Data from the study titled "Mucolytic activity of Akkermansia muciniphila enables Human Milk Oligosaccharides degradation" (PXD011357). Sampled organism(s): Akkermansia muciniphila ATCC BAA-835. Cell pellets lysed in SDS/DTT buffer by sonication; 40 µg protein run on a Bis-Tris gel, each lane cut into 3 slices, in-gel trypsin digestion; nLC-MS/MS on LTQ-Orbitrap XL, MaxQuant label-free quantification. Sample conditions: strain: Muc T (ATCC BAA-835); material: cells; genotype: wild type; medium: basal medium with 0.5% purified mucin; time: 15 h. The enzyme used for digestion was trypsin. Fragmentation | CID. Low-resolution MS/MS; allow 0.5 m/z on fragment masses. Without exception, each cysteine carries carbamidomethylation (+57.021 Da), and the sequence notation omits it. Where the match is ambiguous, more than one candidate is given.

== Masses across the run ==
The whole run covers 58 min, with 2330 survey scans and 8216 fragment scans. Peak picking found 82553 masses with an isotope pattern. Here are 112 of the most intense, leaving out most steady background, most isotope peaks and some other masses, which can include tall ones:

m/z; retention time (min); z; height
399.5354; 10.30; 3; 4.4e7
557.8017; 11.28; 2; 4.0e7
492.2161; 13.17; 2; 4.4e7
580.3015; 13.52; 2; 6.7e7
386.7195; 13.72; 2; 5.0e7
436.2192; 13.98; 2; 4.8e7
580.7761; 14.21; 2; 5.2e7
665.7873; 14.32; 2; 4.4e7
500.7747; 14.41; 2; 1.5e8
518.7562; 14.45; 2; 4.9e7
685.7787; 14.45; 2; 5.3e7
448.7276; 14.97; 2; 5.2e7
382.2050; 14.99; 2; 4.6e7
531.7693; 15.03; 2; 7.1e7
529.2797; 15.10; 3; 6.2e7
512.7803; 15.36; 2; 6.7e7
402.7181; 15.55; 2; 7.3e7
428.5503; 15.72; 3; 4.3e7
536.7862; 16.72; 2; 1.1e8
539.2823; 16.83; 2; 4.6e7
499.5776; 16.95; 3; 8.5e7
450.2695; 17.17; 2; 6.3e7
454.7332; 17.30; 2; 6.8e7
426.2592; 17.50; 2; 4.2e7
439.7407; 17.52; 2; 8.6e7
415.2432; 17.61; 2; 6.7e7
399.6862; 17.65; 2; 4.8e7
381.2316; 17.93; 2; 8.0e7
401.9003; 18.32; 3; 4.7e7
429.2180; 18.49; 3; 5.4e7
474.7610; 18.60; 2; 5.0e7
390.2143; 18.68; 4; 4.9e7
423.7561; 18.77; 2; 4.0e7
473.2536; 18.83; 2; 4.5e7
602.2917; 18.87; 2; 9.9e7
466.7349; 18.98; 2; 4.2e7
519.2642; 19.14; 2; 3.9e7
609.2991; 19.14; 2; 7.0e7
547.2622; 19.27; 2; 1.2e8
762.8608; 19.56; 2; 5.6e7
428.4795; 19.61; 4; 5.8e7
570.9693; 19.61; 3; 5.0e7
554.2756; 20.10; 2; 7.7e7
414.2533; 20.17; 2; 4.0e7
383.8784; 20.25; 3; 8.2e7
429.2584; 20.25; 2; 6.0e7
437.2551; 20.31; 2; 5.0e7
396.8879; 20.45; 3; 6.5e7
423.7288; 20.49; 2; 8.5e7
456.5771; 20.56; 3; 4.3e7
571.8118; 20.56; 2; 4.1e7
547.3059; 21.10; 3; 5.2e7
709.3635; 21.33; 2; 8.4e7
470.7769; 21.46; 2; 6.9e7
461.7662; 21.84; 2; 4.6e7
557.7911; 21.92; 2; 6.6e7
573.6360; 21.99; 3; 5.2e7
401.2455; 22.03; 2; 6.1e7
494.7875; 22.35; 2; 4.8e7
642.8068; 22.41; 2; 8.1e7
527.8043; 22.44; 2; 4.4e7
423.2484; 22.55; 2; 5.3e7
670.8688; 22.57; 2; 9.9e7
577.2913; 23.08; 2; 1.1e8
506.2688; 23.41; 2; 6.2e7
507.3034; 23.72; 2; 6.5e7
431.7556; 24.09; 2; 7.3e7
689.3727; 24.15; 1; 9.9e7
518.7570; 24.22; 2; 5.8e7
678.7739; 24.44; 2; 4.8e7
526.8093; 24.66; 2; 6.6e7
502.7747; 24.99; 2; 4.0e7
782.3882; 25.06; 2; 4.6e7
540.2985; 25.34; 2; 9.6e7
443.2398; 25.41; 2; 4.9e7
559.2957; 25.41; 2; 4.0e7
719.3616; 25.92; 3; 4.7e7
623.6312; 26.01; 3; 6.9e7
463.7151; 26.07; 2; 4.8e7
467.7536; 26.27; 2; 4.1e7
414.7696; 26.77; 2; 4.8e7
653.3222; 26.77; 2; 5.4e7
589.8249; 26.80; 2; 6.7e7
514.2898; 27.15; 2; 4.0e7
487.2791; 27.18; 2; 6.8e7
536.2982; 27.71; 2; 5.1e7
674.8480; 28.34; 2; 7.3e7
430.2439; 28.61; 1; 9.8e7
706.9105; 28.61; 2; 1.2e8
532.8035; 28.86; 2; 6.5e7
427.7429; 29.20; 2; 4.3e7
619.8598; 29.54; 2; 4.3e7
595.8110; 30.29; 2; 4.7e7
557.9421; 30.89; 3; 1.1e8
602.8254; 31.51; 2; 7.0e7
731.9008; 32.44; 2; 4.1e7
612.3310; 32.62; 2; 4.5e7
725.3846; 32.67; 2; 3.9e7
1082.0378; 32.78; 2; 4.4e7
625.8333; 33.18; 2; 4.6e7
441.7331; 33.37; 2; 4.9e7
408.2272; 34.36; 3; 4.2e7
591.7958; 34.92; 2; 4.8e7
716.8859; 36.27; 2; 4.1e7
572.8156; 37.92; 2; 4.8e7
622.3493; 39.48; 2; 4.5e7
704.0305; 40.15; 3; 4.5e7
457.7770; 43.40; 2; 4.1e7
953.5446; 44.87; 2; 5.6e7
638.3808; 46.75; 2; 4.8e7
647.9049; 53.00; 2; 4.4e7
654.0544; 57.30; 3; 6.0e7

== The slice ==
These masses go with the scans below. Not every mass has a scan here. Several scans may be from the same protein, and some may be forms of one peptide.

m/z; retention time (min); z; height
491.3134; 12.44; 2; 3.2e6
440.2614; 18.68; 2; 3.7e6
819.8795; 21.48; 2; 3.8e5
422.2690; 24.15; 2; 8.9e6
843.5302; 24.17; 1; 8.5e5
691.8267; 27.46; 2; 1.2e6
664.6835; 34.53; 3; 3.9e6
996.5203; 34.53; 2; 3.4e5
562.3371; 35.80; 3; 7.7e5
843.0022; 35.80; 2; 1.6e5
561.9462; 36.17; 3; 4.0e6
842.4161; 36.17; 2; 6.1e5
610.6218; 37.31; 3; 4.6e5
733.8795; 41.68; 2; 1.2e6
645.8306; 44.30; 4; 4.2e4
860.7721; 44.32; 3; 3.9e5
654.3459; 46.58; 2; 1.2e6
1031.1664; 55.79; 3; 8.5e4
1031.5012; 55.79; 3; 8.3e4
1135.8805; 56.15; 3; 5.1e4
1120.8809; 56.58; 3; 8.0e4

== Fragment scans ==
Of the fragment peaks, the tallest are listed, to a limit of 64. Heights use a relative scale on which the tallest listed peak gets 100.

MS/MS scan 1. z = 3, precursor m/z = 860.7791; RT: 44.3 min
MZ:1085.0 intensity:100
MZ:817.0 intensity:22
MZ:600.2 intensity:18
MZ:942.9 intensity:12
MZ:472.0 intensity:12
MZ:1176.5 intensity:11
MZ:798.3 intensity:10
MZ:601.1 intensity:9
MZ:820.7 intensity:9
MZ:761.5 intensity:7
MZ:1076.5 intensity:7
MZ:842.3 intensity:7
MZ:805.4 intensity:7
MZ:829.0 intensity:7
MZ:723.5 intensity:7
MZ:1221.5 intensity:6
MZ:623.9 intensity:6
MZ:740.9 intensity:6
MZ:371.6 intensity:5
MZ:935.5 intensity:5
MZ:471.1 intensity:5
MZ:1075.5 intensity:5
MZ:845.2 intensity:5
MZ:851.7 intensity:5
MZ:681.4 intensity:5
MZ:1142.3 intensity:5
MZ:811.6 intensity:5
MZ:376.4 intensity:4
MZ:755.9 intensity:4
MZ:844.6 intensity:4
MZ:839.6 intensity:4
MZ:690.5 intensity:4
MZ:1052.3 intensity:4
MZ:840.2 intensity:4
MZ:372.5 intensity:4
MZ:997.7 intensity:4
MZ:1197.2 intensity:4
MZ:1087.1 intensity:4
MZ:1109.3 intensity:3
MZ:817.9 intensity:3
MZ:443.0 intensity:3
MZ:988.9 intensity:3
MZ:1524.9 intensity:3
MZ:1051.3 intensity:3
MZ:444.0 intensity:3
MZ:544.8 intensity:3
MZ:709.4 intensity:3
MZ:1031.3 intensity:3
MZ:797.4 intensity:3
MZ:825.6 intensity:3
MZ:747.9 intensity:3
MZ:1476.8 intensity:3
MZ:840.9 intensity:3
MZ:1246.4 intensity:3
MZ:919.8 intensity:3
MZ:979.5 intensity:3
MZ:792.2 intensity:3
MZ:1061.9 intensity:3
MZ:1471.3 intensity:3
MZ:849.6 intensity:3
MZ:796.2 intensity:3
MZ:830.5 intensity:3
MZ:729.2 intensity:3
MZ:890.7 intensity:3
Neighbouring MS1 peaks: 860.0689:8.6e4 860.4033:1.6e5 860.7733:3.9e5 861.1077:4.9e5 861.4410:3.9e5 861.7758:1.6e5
Ions assigned: 830.5 y8 | 1221.5 y11 +YLD | 942.9 y17++ | 1085.0 y20++ +PVS | 1176.5 y22++ +AL | 623.9 b12++ | 997.7 b18++ | 798.3 b22+++ | 817.0 y23+++ or b23+++
First choice: MPALPVSPNAMHIYLDDKGNVQGL (confidence 90%)
Source protein: Formate--tetrahydrofolate ligase (fhs, B2UN63)

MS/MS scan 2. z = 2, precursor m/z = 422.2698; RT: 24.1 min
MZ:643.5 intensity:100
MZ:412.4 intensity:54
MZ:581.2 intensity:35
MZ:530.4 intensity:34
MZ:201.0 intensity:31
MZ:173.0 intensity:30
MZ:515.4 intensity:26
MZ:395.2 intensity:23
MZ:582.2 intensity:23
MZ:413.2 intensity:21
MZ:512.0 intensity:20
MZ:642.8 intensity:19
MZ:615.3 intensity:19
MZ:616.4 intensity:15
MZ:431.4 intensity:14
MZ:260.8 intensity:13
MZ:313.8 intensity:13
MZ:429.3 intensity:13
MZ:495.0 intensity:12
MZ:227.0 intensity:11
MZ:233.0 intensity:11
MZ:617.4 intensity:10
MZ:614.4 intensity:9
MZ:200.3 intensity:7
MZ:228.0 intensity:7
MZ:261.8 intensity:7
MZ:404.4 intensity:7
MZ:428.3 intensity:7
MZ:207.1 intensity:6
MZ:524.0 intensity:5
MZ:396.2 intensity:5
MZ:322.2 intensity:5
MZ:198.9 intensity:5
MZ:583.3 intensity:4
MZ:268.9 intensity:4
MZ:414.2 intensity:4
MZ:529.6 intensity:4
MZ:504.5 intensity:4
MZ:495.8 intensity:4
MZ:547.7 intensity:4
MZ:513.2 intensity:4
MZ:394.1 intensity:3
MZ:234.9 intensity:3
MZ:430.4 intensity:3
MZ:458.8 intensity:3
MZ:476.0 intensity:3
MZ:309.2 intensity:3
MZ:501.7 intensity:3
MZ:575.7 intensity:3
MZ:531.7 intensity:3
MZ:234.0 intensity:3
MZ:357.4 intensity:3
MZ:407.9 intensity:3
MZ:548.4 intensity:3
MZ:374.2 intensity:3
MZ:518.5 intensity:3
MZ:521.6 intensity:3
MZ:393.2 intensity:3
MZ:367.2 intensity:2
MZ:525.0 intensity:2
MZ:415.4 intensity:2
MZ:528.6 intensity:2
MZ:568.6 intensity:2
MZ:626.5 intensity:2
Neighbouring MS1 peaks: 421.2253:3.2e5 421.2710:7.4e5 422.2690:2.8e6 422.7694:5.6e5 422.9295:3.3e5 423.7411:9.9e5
Ions assigned: 374.2 y3 +LNK | 431.4 y4 +G | 530.4 y5 +V | 643.5 y6 +I | 201.0 b2 +SI | 395.2 b4-H2O | 173.0 a2 | 396.2 b4-H2O isotope
First choice: SIIVGLNK (confidence 99%)
Source protein: Formate--tetrahydrofolate ligase (fhs, B2UN63)

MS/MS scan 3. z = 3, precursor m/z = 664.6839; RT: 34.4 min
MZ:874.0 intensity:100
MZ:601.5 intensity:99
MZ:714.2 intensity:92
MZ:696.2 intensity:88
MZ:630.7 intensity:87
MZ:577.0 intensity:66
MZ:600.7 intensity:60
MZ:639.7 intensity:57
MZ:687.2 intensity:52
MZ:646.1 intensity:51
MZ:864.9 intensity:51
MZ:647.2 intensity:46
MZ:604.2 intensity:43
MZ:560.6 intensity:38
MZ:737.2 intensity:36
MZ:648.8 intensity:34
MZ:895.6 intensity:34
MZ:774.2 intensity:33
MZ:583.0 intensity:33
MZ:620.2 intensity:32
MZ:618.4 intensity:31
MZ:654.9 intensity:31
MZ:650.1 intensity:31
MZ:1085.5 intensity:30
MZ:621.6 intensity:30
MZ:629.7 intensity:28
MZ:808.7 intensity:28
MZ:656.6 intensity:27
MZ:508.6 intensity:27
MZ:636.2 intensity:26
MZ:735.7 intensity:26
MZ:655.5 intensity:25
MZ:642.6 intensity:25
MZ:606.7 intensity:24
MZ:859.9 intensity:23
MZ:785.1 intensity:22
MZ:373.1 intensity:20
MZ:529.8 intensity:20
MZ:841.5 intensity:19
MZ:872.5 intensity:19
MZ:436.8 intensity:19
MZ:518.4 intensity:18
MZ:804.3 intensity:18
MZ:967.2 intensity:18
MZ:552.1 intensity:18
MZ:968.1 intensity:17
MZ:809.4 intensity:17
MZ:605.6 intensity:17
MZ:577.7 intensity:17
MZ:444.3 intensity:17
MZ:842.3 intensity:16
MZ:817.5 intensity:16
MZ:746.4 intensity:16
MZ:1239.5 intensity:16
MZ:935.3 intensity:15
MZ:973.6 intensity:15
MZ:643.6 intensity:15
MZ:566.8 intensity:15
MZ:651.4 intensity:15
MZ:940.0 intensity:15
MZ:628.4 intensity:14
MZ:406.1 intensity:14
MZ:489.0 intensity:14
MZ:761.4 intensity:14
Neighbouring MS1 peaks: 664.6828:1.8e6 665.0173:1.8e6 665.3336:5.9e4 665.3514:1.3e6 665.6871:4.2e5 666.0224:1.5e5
Ions assigned: 601.5 y5 | 714.2 y6 +L | 872.5 y8 +SA | 436.8 y8++ | 583.0 y10++ +YE | 874.0 y15++ | 618.4 b6 | 604.2 b11++ | 552.1 b10-H2O++ | 639.7 y11++ or b12++
First choice: SSAPFKPLYESALPVEEK (confidence 90%)
Source protein: Formate--tetrahydrofolate ligase (fhs, B2UN63)

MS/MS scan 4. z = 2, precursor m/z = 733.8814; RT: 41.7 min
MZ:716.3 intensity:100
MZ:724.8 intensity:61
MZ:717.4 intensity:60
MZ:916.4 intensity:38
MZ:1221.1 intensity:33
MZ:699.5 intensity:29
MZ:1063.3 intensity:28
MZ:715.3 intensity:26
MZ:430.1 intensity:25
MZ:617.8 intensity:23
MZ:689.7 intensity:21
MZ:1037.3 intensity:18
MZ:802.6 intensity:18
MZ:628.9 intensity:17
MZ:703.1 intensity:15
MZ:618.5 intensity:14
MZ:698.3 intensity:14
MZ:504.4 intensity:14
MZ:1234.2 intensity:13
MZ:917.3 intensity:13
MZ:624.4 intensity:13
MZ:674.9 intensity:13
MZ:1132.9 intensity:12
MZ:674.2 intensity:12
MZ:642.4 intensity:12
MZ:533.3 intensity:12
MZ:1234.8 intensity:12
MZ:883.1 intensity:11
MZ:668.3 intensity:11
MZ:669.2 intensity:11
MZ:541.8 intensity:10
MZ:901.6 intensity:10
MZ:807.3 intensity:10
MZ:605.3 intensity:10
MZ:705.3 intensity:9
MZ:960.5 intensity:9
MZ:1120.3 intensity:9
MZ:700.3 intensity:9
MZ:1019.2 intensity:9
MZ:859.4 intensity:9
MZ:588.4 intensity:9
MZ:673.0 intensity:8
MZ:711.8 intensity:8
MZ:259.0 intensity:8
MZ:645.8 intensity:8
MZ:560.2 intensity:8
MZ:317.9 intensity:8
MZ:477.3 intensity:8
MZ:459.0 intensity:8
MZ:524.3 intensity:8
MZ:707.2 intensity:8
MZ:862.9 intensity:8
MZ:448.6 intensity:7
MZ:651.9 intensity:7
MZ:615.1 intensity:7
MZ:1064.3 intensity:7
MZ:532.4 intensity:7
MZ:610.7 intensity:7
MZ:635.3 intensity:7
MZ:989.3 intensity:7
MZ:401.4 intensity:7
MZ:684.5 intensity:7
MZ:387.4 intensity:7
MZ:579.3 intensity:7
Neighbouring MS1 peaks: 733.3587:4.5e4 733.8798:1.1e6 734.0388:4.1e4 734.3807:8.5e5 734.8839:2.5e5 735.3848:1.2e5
Ions assigned: 430.1 y4 | 642.4 y6 +IV | 859.4 y8 +GC | 916.4 y9 +G | 1063.3 y10 +F | 532.4 y10++ | 1120.3 y11 +G | 617.8 y13++ +GG | 668.3 y14++ +T | 1037.3 b11 | 1221.1 b13 +AL | 624.4 y6-H2O | 1019.2 b11-H2O | 724.8 prec-H2O++ | 917.3 y9 isotope | 1064.3 y10 isotope
First choice: MTGGGFGGCIVALVK (confidence 99%)
Source protein: Galactokinase (Amuc_0969, B2UQR6)

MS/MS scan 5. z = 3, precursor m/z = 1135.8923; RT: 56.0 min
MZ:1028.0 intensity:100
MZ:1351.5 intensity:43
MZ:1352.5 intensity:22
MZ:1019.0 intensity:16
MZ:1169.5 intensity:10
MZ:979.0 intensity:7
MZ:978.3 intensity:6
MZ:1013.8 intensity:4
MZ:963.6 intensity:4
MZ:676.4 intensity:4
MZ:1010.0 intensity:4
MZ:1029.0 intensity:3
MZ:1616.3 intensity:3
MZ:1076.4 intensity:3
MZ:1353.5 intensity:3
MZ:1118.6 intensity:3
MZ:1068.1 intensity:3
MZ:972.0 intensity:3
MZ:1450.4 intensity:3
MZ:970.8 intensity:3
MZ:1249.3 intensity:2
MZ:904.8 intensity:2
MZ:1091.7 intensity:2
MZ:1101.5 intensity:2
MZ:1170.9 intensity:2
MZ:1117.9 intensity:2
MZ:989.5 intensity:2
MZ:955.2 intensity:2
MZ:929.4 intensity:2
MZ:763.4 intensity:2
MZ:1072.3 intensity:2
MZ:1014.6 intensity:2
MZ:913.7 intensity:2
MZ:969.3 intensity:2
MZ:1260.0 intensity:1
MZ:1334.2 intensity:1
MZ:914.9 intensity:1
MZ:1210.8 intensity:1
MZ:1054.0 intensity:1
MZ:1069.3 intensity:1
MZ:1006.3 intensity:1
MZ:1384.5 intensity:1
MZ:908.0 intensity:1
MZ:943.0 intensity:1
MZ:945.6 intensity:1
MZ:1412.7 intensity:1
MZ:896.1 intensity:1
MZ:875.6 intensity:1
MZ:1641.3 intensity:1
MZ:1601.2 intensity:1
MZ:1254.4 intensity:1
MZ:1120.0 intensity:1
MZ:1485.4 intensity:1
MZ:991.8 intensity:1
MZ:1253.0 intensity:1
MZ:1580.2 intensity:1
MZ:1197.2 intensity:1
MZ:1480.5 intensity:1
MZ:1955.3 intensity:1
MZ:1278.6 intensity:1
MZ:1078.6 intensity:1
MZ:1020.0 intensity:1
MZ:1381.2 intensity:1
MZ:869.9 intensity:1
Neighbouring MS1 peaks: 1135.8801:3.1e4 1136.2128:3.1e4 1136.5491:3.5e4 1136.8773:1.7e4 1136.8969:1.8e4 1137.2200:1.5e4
Ions assigned: 1351.5 y11 | 676.4 y11++ | 1450.4 y12 +V | 978.3 b9 | 979.0 b18++ | 1028.0 b19++ +V | 1076.4 b20++ +P | 1169.5 b22++ +GE | 1616.3 b29++ | 1019.0 b19-H2O++ | 1352.5 y11 isotope
First choice: FCGSLGDQIHEIAVEDALVPGEPFWSNYVR (confidence 90%)
Source protein: Galactokinase (Amuc_0969, B2UQR6)

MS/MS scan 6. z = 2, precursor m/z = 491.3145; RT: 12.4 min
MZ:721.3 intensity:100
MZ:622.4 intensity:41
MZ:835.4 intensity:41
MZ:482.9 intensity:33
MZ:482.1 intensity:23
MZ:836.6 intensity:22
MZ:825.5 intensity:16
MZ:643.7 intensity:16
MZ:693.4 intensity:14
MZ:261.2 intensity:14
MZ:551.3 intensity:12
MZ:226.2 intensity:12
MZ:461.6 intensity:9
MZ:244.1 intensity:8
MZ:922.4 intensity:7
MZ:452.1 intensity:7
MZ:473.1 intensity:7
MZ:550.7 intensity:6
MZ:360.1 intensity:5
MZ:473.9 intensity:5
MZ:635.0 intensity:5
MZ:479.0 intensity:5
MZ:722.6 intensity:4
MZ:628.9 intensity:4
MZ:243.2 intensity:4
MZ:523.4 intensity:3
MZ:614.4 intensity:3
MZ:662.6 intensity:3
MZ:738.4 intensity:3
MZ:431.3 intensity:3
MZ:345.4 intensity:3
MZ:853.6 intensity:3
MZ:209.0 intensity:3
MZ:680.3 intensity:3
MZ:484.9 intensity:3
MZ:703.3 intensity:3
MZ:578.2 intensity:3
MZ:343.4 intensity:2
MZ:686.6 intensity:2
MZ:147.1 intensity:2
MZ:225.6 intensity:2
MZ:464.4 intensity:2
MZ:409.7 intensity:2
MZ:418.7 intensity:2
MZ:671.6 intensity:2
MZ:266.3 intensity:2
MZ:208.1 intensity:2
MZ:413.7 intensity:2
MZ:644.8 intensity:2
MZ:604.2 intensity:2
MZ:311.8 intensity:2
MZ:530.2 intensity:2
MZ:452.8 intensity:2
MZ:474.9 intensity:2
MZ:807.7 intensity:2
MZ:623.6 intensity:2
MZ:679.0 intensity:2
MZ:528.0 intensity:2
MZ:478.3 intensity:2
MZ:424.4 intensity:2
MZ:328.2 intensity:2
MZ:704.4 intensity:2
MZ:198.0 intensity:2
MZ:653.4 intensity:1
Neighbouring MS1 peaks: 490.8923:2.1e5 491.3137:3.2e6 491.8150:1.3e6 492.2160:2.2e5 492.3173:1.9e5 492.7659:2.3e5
Ions assigned: 147.1 y1 +K | 261.2 y2 +N | 360.1 y3 +V | 431.3 y4 +A | 825.5 y8 | 452.1 b4 | 551.3 b5 +V | 622.4 b6 +A | 721.3 b7 +V | 835.4 b8 +N | 244.1 y2-NH3 | 703.3 b7-H2O | 226.2 a2 | 693.4 a7 | 482.1 prec-H2O++ | 623.6 b6 isotope
First choice: RPVVVAVNK (confidence 99%)
Source protein: Formate--tetrahydrofolate ligase (fhs, B2UN63)

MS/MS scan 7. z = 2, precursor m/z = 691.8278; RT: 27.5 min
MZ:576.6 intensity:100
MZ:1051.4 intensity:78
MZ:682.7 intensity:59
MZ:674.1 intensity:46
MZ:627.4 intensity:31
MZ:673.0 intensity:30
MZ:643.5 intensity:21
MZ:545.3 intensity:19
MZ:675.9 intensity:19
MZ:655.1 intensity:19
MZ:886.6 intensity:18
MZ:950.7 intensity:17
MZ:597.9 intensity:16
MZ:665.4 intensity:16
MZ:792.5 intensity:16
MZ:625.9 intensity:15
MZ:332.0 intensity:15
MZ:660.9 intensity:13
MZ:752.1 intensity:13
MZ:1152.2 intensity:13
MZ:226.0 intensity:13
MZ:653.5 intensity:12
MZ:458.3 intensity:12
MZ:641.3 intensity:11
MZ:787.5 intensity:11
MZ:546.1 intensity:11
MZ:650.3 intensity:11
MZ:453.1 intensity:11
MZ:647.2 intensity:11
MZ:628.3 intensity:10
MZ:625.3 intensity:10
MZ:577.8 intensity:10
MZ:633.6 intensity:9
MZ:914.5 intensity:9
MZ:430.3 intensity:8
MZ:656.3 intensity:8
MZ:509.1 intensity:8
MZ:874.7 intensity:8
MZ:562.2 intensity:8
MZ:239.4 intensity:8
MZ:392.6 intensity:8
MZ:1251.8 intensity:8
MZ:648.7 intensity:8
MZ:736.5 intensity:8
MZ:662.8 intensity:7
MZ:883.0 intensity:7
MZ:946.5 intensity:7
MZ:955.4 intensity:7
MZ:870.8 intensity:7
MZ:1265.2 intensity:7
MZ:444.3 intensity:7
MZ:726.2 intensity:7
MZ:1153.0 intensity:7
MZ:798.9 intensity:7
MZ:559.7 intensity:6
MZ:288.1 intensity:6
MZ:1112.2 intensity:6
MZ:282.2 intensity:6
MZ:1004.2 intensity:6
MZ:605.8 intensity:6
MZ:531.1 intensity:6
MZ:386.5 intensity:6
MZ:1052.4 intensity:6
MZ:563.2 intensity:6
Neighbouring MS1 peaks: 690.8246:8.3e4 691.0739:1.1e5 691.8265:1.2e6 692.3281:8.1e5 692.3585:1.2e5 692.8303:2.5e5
Ions assigned: 1051.4 y9 | 1152.2 y10 +T | 576.6 y10++ | 332.0 b3 +MVT | 647.2 b6 +PAF | 682.7 prec-H2O++ | 1052.4 y9 isotope
First choice: MVTPAFSDCINK (confidence 90%)
Source protein: Formate--tetrahydrofolate ligase (fhs, B2UN63)

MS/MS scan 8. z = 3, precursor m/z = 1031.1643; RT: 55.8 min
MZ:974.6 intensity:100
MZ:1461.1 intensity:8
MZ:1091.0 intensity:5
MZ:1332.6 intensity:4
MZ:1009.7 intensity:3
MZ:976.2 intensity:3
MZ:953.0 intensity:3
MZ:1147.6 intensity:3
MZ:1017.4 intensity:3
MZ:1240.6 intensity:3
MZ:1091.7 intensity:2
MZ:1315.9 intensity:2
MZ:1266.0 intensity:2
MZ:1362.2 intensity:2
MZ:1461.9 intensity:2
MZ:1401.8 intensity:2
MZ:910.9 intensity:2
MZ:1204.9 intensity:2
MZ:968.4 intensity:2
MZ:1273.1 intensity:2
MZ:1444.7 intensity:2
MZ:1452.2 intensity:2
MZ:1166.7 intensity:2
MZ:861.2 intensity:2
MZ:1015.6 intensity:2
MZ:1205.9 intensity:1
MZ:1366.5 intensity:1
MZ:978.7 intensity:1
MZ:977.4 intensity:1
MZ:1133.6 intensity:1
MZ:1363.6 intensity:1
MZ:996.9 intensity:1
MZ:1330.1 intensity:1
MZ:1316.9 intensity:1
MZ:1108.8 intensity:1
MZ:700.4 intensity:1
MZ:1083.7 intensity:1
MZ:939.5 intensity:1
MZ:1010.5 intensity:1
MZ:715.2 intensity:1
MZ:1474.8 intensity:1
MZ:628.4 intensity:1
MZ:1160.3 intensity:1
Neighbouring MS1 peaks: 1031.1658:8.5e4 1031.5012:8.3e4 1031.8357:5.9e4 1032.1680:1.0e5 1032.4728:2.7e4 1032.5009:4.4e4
Ions assigned: 1091.0 y21++ | 1147.6 y22++ +I | 1240.6 y24++ +AD | 1332.6 y26++ +AI | 1461.1 y28++ +PC | 1266.0 b25++ | 1401.8 b28++ +EAA
First choice: GIPCAIADIFSQGGEGGKDLAQM[Oxidation]VVEAADR (confidence 90%)
Source protein: Formate--tetrahydrofolate ligase (fhs, B2UN63)

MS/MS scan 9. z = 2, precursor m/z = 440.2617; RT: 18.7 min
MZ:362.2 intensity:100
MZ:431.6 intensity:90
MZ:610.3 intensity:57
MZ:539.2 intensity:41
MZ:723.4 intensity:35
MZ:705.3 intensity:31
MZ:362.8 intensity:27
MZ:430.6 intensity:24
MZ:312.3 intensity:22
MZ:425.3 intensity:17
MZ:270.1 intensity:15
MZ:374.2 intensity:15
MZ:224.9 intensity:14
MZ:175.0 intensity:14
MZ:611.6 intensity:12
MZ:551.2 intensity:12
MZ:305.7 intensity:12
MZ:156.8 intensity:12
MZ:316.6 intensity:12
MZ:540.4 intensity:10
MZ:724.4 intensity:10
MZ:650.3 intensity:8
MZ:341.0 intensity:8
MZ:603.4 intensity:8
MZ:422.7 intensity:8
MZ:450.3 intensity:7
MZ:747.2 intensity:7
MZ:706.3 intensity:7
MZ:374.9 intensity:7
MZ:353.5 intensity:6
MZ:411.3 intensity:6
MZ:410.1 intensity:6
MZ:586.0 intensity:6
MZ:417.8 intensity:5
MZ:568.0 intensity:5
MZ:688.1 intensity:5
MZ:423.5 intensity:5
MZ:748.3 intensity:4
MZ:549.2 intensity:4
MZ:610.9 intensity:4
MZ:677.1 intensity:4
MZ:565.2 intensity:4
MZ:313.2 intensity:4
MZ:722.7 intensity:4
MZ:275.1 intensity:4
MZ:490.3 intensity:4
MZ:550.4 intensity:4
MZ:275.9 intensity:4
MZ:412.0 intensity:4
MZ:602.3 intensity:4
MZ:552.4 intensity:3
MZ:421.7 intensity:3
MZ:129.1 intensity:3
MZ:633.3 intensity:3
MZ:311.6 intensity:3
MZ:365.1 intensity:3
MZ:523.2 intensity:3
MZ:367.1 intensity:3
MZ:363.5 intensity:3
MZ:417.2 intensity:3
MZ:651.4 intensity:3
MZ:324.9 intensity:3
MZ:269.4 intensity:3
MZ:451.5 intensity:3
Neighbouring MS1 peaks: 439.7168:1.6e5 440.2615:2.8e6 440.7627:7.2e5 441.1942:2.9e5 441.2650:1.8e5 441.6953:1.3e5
Ions assigned: 175.0 y1 +R | 312.3 y2 +H | 425.3 y3 +L | 539.2 y4 +N | 610.3 y5 +A | 305.7 y5++ | 723.4 y6 +L | 362.2 y6++ | 156.8 b2 +GV | 270.1 b3 +L | 341.0 b4 +A | 705.3 b7 +NLH | 551.2 b6-NH3 | 129.1 a2 | 552.4 b6-NH3 isotope | 724.4 y6 isotope
First choice: GVLANLHR (confidence 99%)
Source protein: Galactokinase (Amuc_0969, B2UQR6)

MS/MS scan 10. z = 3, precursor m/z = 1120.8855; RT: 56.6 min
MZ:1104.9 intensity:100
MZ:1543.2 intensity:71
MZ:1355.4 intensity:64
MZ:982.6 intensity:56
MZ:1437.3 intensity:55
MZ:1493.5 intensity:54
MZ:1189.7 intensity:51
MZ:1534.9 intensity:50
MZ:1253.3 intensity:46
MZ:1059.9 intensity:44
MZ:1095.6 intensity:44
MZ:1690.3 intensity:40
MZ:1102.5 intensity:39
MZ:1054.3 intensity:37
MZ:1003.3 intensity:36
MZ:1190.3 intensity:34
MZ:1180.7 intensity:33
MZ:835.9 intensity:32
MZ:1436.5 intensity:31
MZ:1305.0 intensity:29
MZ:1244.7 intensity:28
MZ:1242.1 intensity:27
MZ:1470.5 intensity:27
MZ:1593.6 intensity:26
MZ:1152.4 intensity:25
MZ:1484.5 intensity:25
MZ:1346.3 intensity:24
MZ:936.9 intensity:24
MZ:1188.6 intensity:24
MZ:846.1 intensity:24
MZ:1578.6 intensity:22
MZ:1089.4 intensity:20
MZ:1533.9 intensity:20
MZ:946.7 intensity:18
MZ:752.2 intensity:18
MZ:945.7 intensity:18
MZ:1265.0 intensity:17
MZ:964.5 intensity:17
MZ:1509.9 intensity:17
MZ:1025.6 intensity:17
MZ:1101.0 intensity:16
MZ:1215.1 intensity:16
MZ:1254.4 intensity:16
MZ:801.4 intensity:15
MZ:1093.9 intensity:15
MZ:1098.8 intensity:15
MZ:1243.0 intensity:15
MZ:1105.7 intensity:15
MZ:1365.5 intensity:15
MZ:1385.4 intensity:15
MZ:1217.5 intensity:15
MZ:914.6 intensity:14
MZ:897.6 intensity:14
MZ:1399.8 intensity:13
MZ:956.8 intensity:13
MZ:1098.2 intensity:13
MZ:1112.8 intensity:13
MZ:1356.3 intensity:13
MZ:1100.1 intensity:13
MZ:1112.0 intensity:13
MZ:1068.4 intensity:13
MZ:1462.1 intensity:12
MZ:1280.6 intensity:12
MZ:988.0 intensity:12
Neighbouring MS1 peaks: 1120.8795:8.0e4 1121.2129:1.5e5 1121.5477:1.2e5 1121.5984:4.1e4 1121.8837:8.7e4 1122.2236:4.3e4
Ions assigned: 752.2 y6 | 982.6 y8 +ET | 1152.4 y10 +GI | 1253.3 y11 +T | 835.9 y14++ +CQE | 945.7 y16++ +GY | 1003.3 y17++ +D | 1059.9 y18++ +L | 1180.7 y20++ +EL | 1244.7 y21++ +Q | 1280.6 y22++ +A | 1470.5 b13 | 846.1 b15++ +GY | 1054.3 b18++ +CQE | 1104.9 b19++ +T | 1189.7 b21++ +GI | 1305.0 b23++ +ET | 1437.3 b25++ +TY | 1493.5 b26++ +L | 1543.2 b27++ +V | 1593.6 b28++ +T | 1365.5 y12-NH3 | 1484.5 b26-H2O++ | 1095.6 y9 or b19-H2O++ | 1355.4 b24++ or b12
First choice: TEDVEKVAQELLDGYCQETGIETTYLVTR (confidence 90%)
Source protein: Galactokinase (Amuc_0969, B2UQR6)

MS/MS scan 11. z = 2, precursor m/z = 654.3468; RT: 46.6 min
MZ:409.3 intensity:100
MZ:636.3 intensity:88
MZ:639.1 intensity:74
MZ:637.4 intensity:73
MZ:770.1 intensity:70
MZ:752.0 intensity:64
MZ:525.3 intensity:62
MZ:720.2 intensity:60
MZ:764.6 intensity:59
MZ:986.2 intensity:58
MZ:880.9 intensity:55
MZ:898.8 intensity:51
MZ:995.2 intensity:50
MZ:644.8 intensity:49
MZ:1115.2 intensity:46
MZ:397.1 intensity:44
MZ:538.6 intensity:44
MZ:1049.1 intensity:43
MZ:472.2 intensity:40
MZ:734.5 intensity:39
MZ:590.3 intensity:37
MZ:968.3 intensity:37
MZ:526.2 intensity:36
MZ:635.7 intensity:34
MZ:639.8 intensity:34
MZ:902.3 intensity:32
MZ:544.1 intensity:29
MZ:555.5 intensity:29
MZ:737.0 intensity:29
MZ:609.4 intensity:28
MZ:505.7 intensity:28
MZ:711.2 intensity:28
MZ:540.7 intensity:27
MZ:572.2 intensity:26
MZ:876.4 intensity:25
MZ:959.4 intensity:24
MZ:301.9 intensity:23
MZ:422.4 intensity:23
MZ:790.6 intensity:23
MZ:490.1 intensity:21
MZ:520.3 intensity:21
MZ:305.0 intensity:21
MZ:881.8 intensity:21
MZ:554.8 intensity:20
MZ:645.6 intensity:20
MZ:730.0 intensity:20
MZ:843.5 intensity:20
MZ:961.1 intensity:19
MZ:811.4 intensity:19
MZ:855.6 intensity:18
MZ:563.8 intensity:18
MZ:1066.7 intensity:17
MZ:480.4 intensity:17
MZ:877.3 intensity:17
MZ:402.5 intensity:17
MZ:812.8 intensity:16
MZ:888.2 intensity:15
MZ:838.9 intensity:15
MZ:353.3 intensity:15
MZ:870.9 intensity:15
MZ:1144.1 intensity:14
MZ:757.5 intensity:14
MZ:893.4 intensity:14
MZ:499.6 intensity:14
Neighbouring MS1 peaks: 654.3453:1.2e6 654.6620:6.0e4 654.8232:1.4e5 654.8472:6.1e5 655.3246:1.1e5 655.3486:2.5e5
Ions assigned: 409.3 y3 +SFR | 764.6 y6 +LLE | 893.4 y7 +E | 520.3 y4-H2O | 645.6 prec-H2O++
First choice: EATLELLESFR (confidence 99%)
Source protein: Galactokinase (Amuc_0969, B2UQR6)

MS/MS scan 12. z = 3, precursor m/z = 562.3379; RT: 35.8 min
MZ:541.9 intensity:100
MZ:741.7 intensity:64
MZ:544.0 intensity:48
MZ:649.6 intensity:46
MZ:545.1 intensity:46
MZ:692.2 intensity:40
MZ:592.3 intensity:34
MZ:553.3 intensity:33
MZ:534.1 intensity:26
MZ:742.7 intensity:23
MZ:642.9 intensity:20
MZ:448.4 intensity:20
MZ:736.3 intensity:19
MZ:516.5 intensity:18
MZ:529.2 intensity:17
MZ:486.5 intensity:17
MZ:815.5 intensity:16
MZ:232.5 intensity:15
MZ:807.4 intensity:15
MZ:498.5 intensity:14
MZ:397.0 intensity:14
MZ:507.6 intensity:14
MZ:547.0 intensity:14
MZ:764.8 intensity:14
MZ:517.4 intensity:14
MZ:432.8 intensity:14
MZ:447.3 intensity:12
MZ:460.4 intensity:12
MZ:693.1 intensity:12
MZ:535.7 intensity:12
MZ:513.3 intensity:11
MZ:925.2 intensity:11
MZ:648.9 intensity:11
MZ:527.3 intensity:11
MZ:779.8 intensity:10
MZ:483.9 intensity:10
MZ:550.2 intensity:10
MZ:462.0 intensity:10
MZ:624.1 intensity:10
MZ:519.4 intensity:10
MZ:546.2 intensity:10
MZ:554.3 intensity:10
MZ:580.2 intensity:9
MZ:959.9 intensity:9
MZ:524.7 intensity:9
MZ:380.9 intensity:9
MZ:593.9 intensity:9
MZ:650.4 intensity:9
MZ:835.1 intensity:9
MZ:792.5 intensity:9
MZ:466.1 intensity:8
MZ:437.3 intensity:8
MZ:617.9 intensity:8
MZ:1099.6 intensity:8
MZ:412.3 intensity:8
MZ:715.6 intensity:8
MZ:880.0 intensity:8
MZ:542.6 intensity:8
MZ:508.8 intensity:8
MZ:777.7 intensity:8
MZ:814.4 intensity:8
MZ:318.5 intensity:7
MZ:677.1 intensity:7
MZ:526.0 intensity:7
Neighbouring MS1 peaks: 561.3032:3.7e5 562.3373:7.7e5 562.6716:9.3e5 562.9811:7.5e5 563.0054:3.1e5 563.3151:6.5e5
Ions assigned: 516.5 y5 | 814.4 y8 +GLQ | 507.6 y10++ +AQ | 592.3 y12++ +GL | 648.9 y13++ +I | 692.2 y14++ +S | 741.7 y15++ +V | 792.5 y16++ +T
First choice: TTVSIGLAQGLQAIGKK (confidence 99%)
Source protein: Formate--tetrahydrofolate ligase (fhs, B2UN63)

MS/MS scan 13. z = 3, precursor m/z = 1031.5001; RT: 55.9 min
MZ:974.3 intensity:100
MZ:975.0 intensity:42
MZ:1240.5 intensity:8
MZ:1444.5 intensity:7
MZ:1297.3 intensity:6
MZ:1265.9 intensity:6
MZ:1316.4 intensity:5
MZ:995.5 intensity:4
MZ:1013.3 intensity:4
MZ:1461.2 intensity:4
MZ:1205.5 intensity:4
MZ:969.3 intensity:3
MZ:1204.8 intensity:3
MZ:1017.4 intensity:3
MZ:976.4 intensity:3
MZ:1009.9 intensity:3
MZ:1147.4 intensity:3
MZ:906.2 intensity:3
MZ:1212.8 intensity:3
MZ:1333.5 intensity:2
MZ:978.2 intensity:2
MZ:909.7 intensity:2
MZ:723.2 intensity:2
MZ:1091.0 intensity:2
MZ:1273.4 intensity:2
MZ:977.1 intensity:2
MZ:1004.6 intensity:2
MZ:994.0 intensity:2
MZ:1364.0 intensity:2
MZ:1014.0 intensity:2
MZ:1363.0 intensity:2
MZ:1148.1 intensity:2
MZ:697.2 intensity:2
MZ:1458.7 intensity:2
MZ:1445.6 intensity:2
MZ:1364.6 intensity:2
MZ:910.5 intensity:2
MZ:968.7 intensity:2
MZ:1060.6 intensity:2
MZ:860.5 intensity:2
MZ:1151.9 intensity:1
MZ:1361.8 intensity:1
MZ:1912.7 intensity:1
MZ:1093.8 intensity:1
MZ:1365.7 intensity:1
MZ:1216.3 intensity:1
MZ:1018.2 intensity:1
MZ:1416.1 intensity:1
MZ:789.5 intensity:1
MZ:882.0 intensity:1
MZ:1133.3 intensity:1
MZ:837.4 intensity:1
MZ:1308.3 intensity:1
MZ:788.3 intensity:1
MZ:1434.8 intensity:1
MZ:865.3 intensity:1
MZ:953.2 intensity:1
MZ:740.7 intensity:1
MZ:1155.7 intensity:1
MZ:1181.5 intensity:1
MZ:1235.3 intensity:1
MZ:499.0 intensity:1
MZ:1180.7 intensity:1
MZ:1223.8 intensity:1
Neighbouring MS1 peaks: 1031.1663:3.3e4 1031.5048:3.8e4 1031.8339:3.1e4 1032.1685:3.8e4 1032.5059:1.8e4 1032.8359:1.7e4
Ions assigned: 906.2 y8 | 1333.5 y12 | 909.7 y18++ | 1091.0 y21++ +FSQ | 1147.4 y22++ +I | 1204.8 y23++ +D | 1240.5 y24++ +A | 1297.3 y25++ +I | 1461.2 y28++ +PCA | 1273.4 b12 | 1265.9 b25++ | 1316.4 y12-NH3 | 1444.5 y13-NH3 | 974.3 y19++ or y28+++ | 1445.6 y13-NH3 isotope
First choice: GIPCAIADIFSQGGEGGKDLAQM[Oxidation]VVEAADR selected as M+1 (confidence 99%)
Source protein: Formate--tetrahydrofolate ligase (fhs, B2UN63)

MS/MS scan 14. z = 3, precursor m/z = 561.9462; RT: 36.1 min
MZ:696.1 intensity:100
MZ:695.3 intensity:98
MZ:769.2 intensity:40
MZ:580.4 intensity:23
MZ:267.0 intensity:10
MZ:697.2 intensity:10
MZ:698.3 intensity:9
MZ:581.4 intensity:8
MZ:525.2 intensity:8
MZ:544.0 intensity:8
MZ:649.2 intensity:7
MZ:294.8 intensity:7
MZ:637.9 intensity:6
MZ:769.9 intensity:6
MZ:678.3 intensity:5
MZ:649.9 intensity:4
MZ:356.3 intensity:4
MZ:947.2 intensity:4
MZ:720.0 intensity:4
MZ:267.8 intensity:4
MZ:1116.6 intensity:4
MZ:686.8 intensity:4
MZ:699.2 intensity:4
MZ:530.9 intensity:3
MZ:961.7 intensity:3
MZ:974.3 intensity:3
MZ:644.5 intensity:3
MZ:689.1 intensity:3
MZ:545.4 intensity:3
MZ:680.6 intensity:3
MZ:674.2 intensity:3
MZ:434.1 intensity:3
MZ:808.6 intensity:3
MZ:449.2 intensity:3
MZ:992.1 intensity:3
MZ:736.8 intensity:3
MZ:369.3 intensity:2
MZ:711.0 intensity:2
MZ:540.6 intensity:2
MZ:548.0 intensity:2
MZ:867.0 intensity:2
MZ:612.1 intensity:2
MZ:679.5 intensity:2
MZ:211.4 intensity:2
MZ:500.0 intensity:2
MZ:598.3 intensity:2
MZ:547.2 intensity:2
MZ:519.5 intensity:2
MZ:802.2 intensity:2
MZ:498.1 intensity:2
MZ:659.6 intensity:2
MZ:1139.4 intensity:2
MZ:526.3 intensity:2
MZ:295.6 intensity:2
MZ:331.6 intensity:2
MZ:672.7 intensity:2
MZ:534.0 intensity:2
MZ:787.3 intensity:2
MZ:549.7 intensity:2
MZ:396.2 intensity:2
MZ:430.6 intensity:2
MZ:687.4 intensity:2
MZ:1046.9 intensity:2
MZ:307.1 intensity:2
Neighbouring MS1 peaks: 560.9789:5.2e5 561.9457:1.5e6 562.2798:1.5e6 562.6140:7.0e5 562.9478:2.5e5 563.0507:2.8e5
Ions assigned: 545.4 y5 | 580.4 y10++ | 637.9 y11++ +D | 695.3 y12++ +D | 769.2 y13++ +F | 525.2 b4 | 612.1 b5 +S | 449.2 b7++ +RE | 720.0 b12++ | 267.0 a2 | 526.3 b4 isotope
First choice: FFDDSREELDAIVK (confidence 99%)
Source protein: Formate--tetrahydrofolate ligase (fhs, B2UN63)

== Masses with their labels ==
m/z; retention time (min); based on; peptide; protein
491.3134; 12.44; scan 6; RPVVVAVNK; fhs
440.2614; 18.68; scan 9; GVLANLHR; Galactokinase (B2UQR6)
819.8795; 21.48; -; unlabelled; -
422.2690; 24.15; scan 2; SIIVGLNK; fhs
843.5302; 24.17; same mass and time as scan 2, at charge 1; SIIVGLNK; fhs
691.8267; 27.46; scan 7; MVTPAFSDCINK; fhs
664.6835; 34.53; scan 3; SSAPFKPLYESALPVEEK; fhs
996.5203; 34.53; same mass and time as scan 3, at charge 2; SSAPFKPLYESALPVEEK; fhs
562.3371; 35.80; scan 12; TTVSIGLAQGLQAIGKK; fhs
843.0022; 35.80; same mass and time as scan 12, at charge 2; TTVSIGLAQGLQAIGKK; fhs
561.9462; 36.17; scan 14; FFDDSREELDAIVK; fhs
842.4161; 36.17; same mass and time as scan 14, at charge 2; FFDDSREELDAIVK; fhs
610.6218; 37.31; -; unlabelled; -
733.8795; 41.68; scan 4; MTGGGFGGCIVALVK; Galactokinase (B2UQR6)
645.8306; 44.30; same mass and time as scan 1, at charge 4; MPALPVSPNAMHIYLDDKGNVQGL; fhs
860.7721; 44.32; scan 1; MPALPVSPNAMHIYLDDKGNVQGL; fhs
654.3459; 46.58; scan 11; EATLELLESFR; Galactokinase (B2UQR6)
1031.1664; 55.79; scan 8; GIPCAIADIFSQGGEGGKDLAQM[Oxidation]VVEAADR; fhs
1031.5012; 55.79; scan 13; GIPCAIADIFSQGGEGGKDLAQM[Oxidation]VVEAADR selected as M+1; fhs
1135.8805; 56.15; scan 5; FCGSLGDQIHEIAVEDALVPGEPFWSNYVR; Galactokinase (B2UQR6)
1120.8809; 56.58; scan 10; TEDVEKVAQELLDGYCQETGIETTYLVTR; Galactokinase (B2UQR6)

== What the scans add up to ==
- Scans 1, 2, 3, 6, 7, 8, 12, 13 and 14: 8 peptides of Formate--tetrahydrofolate ligase (fhs, B2UN63). These scans cover residues 18-29, 77-93, 180-187, 374-396, 402-449 and 534-557 of its 557 residues.
- Scans 4, 5, 9, 10 and 11: 5 peptides of Galactokinase (Amuc_0969, B2UQR6). These scans cover residues 72-109, 249-259 and 338-381 of its 392 residues.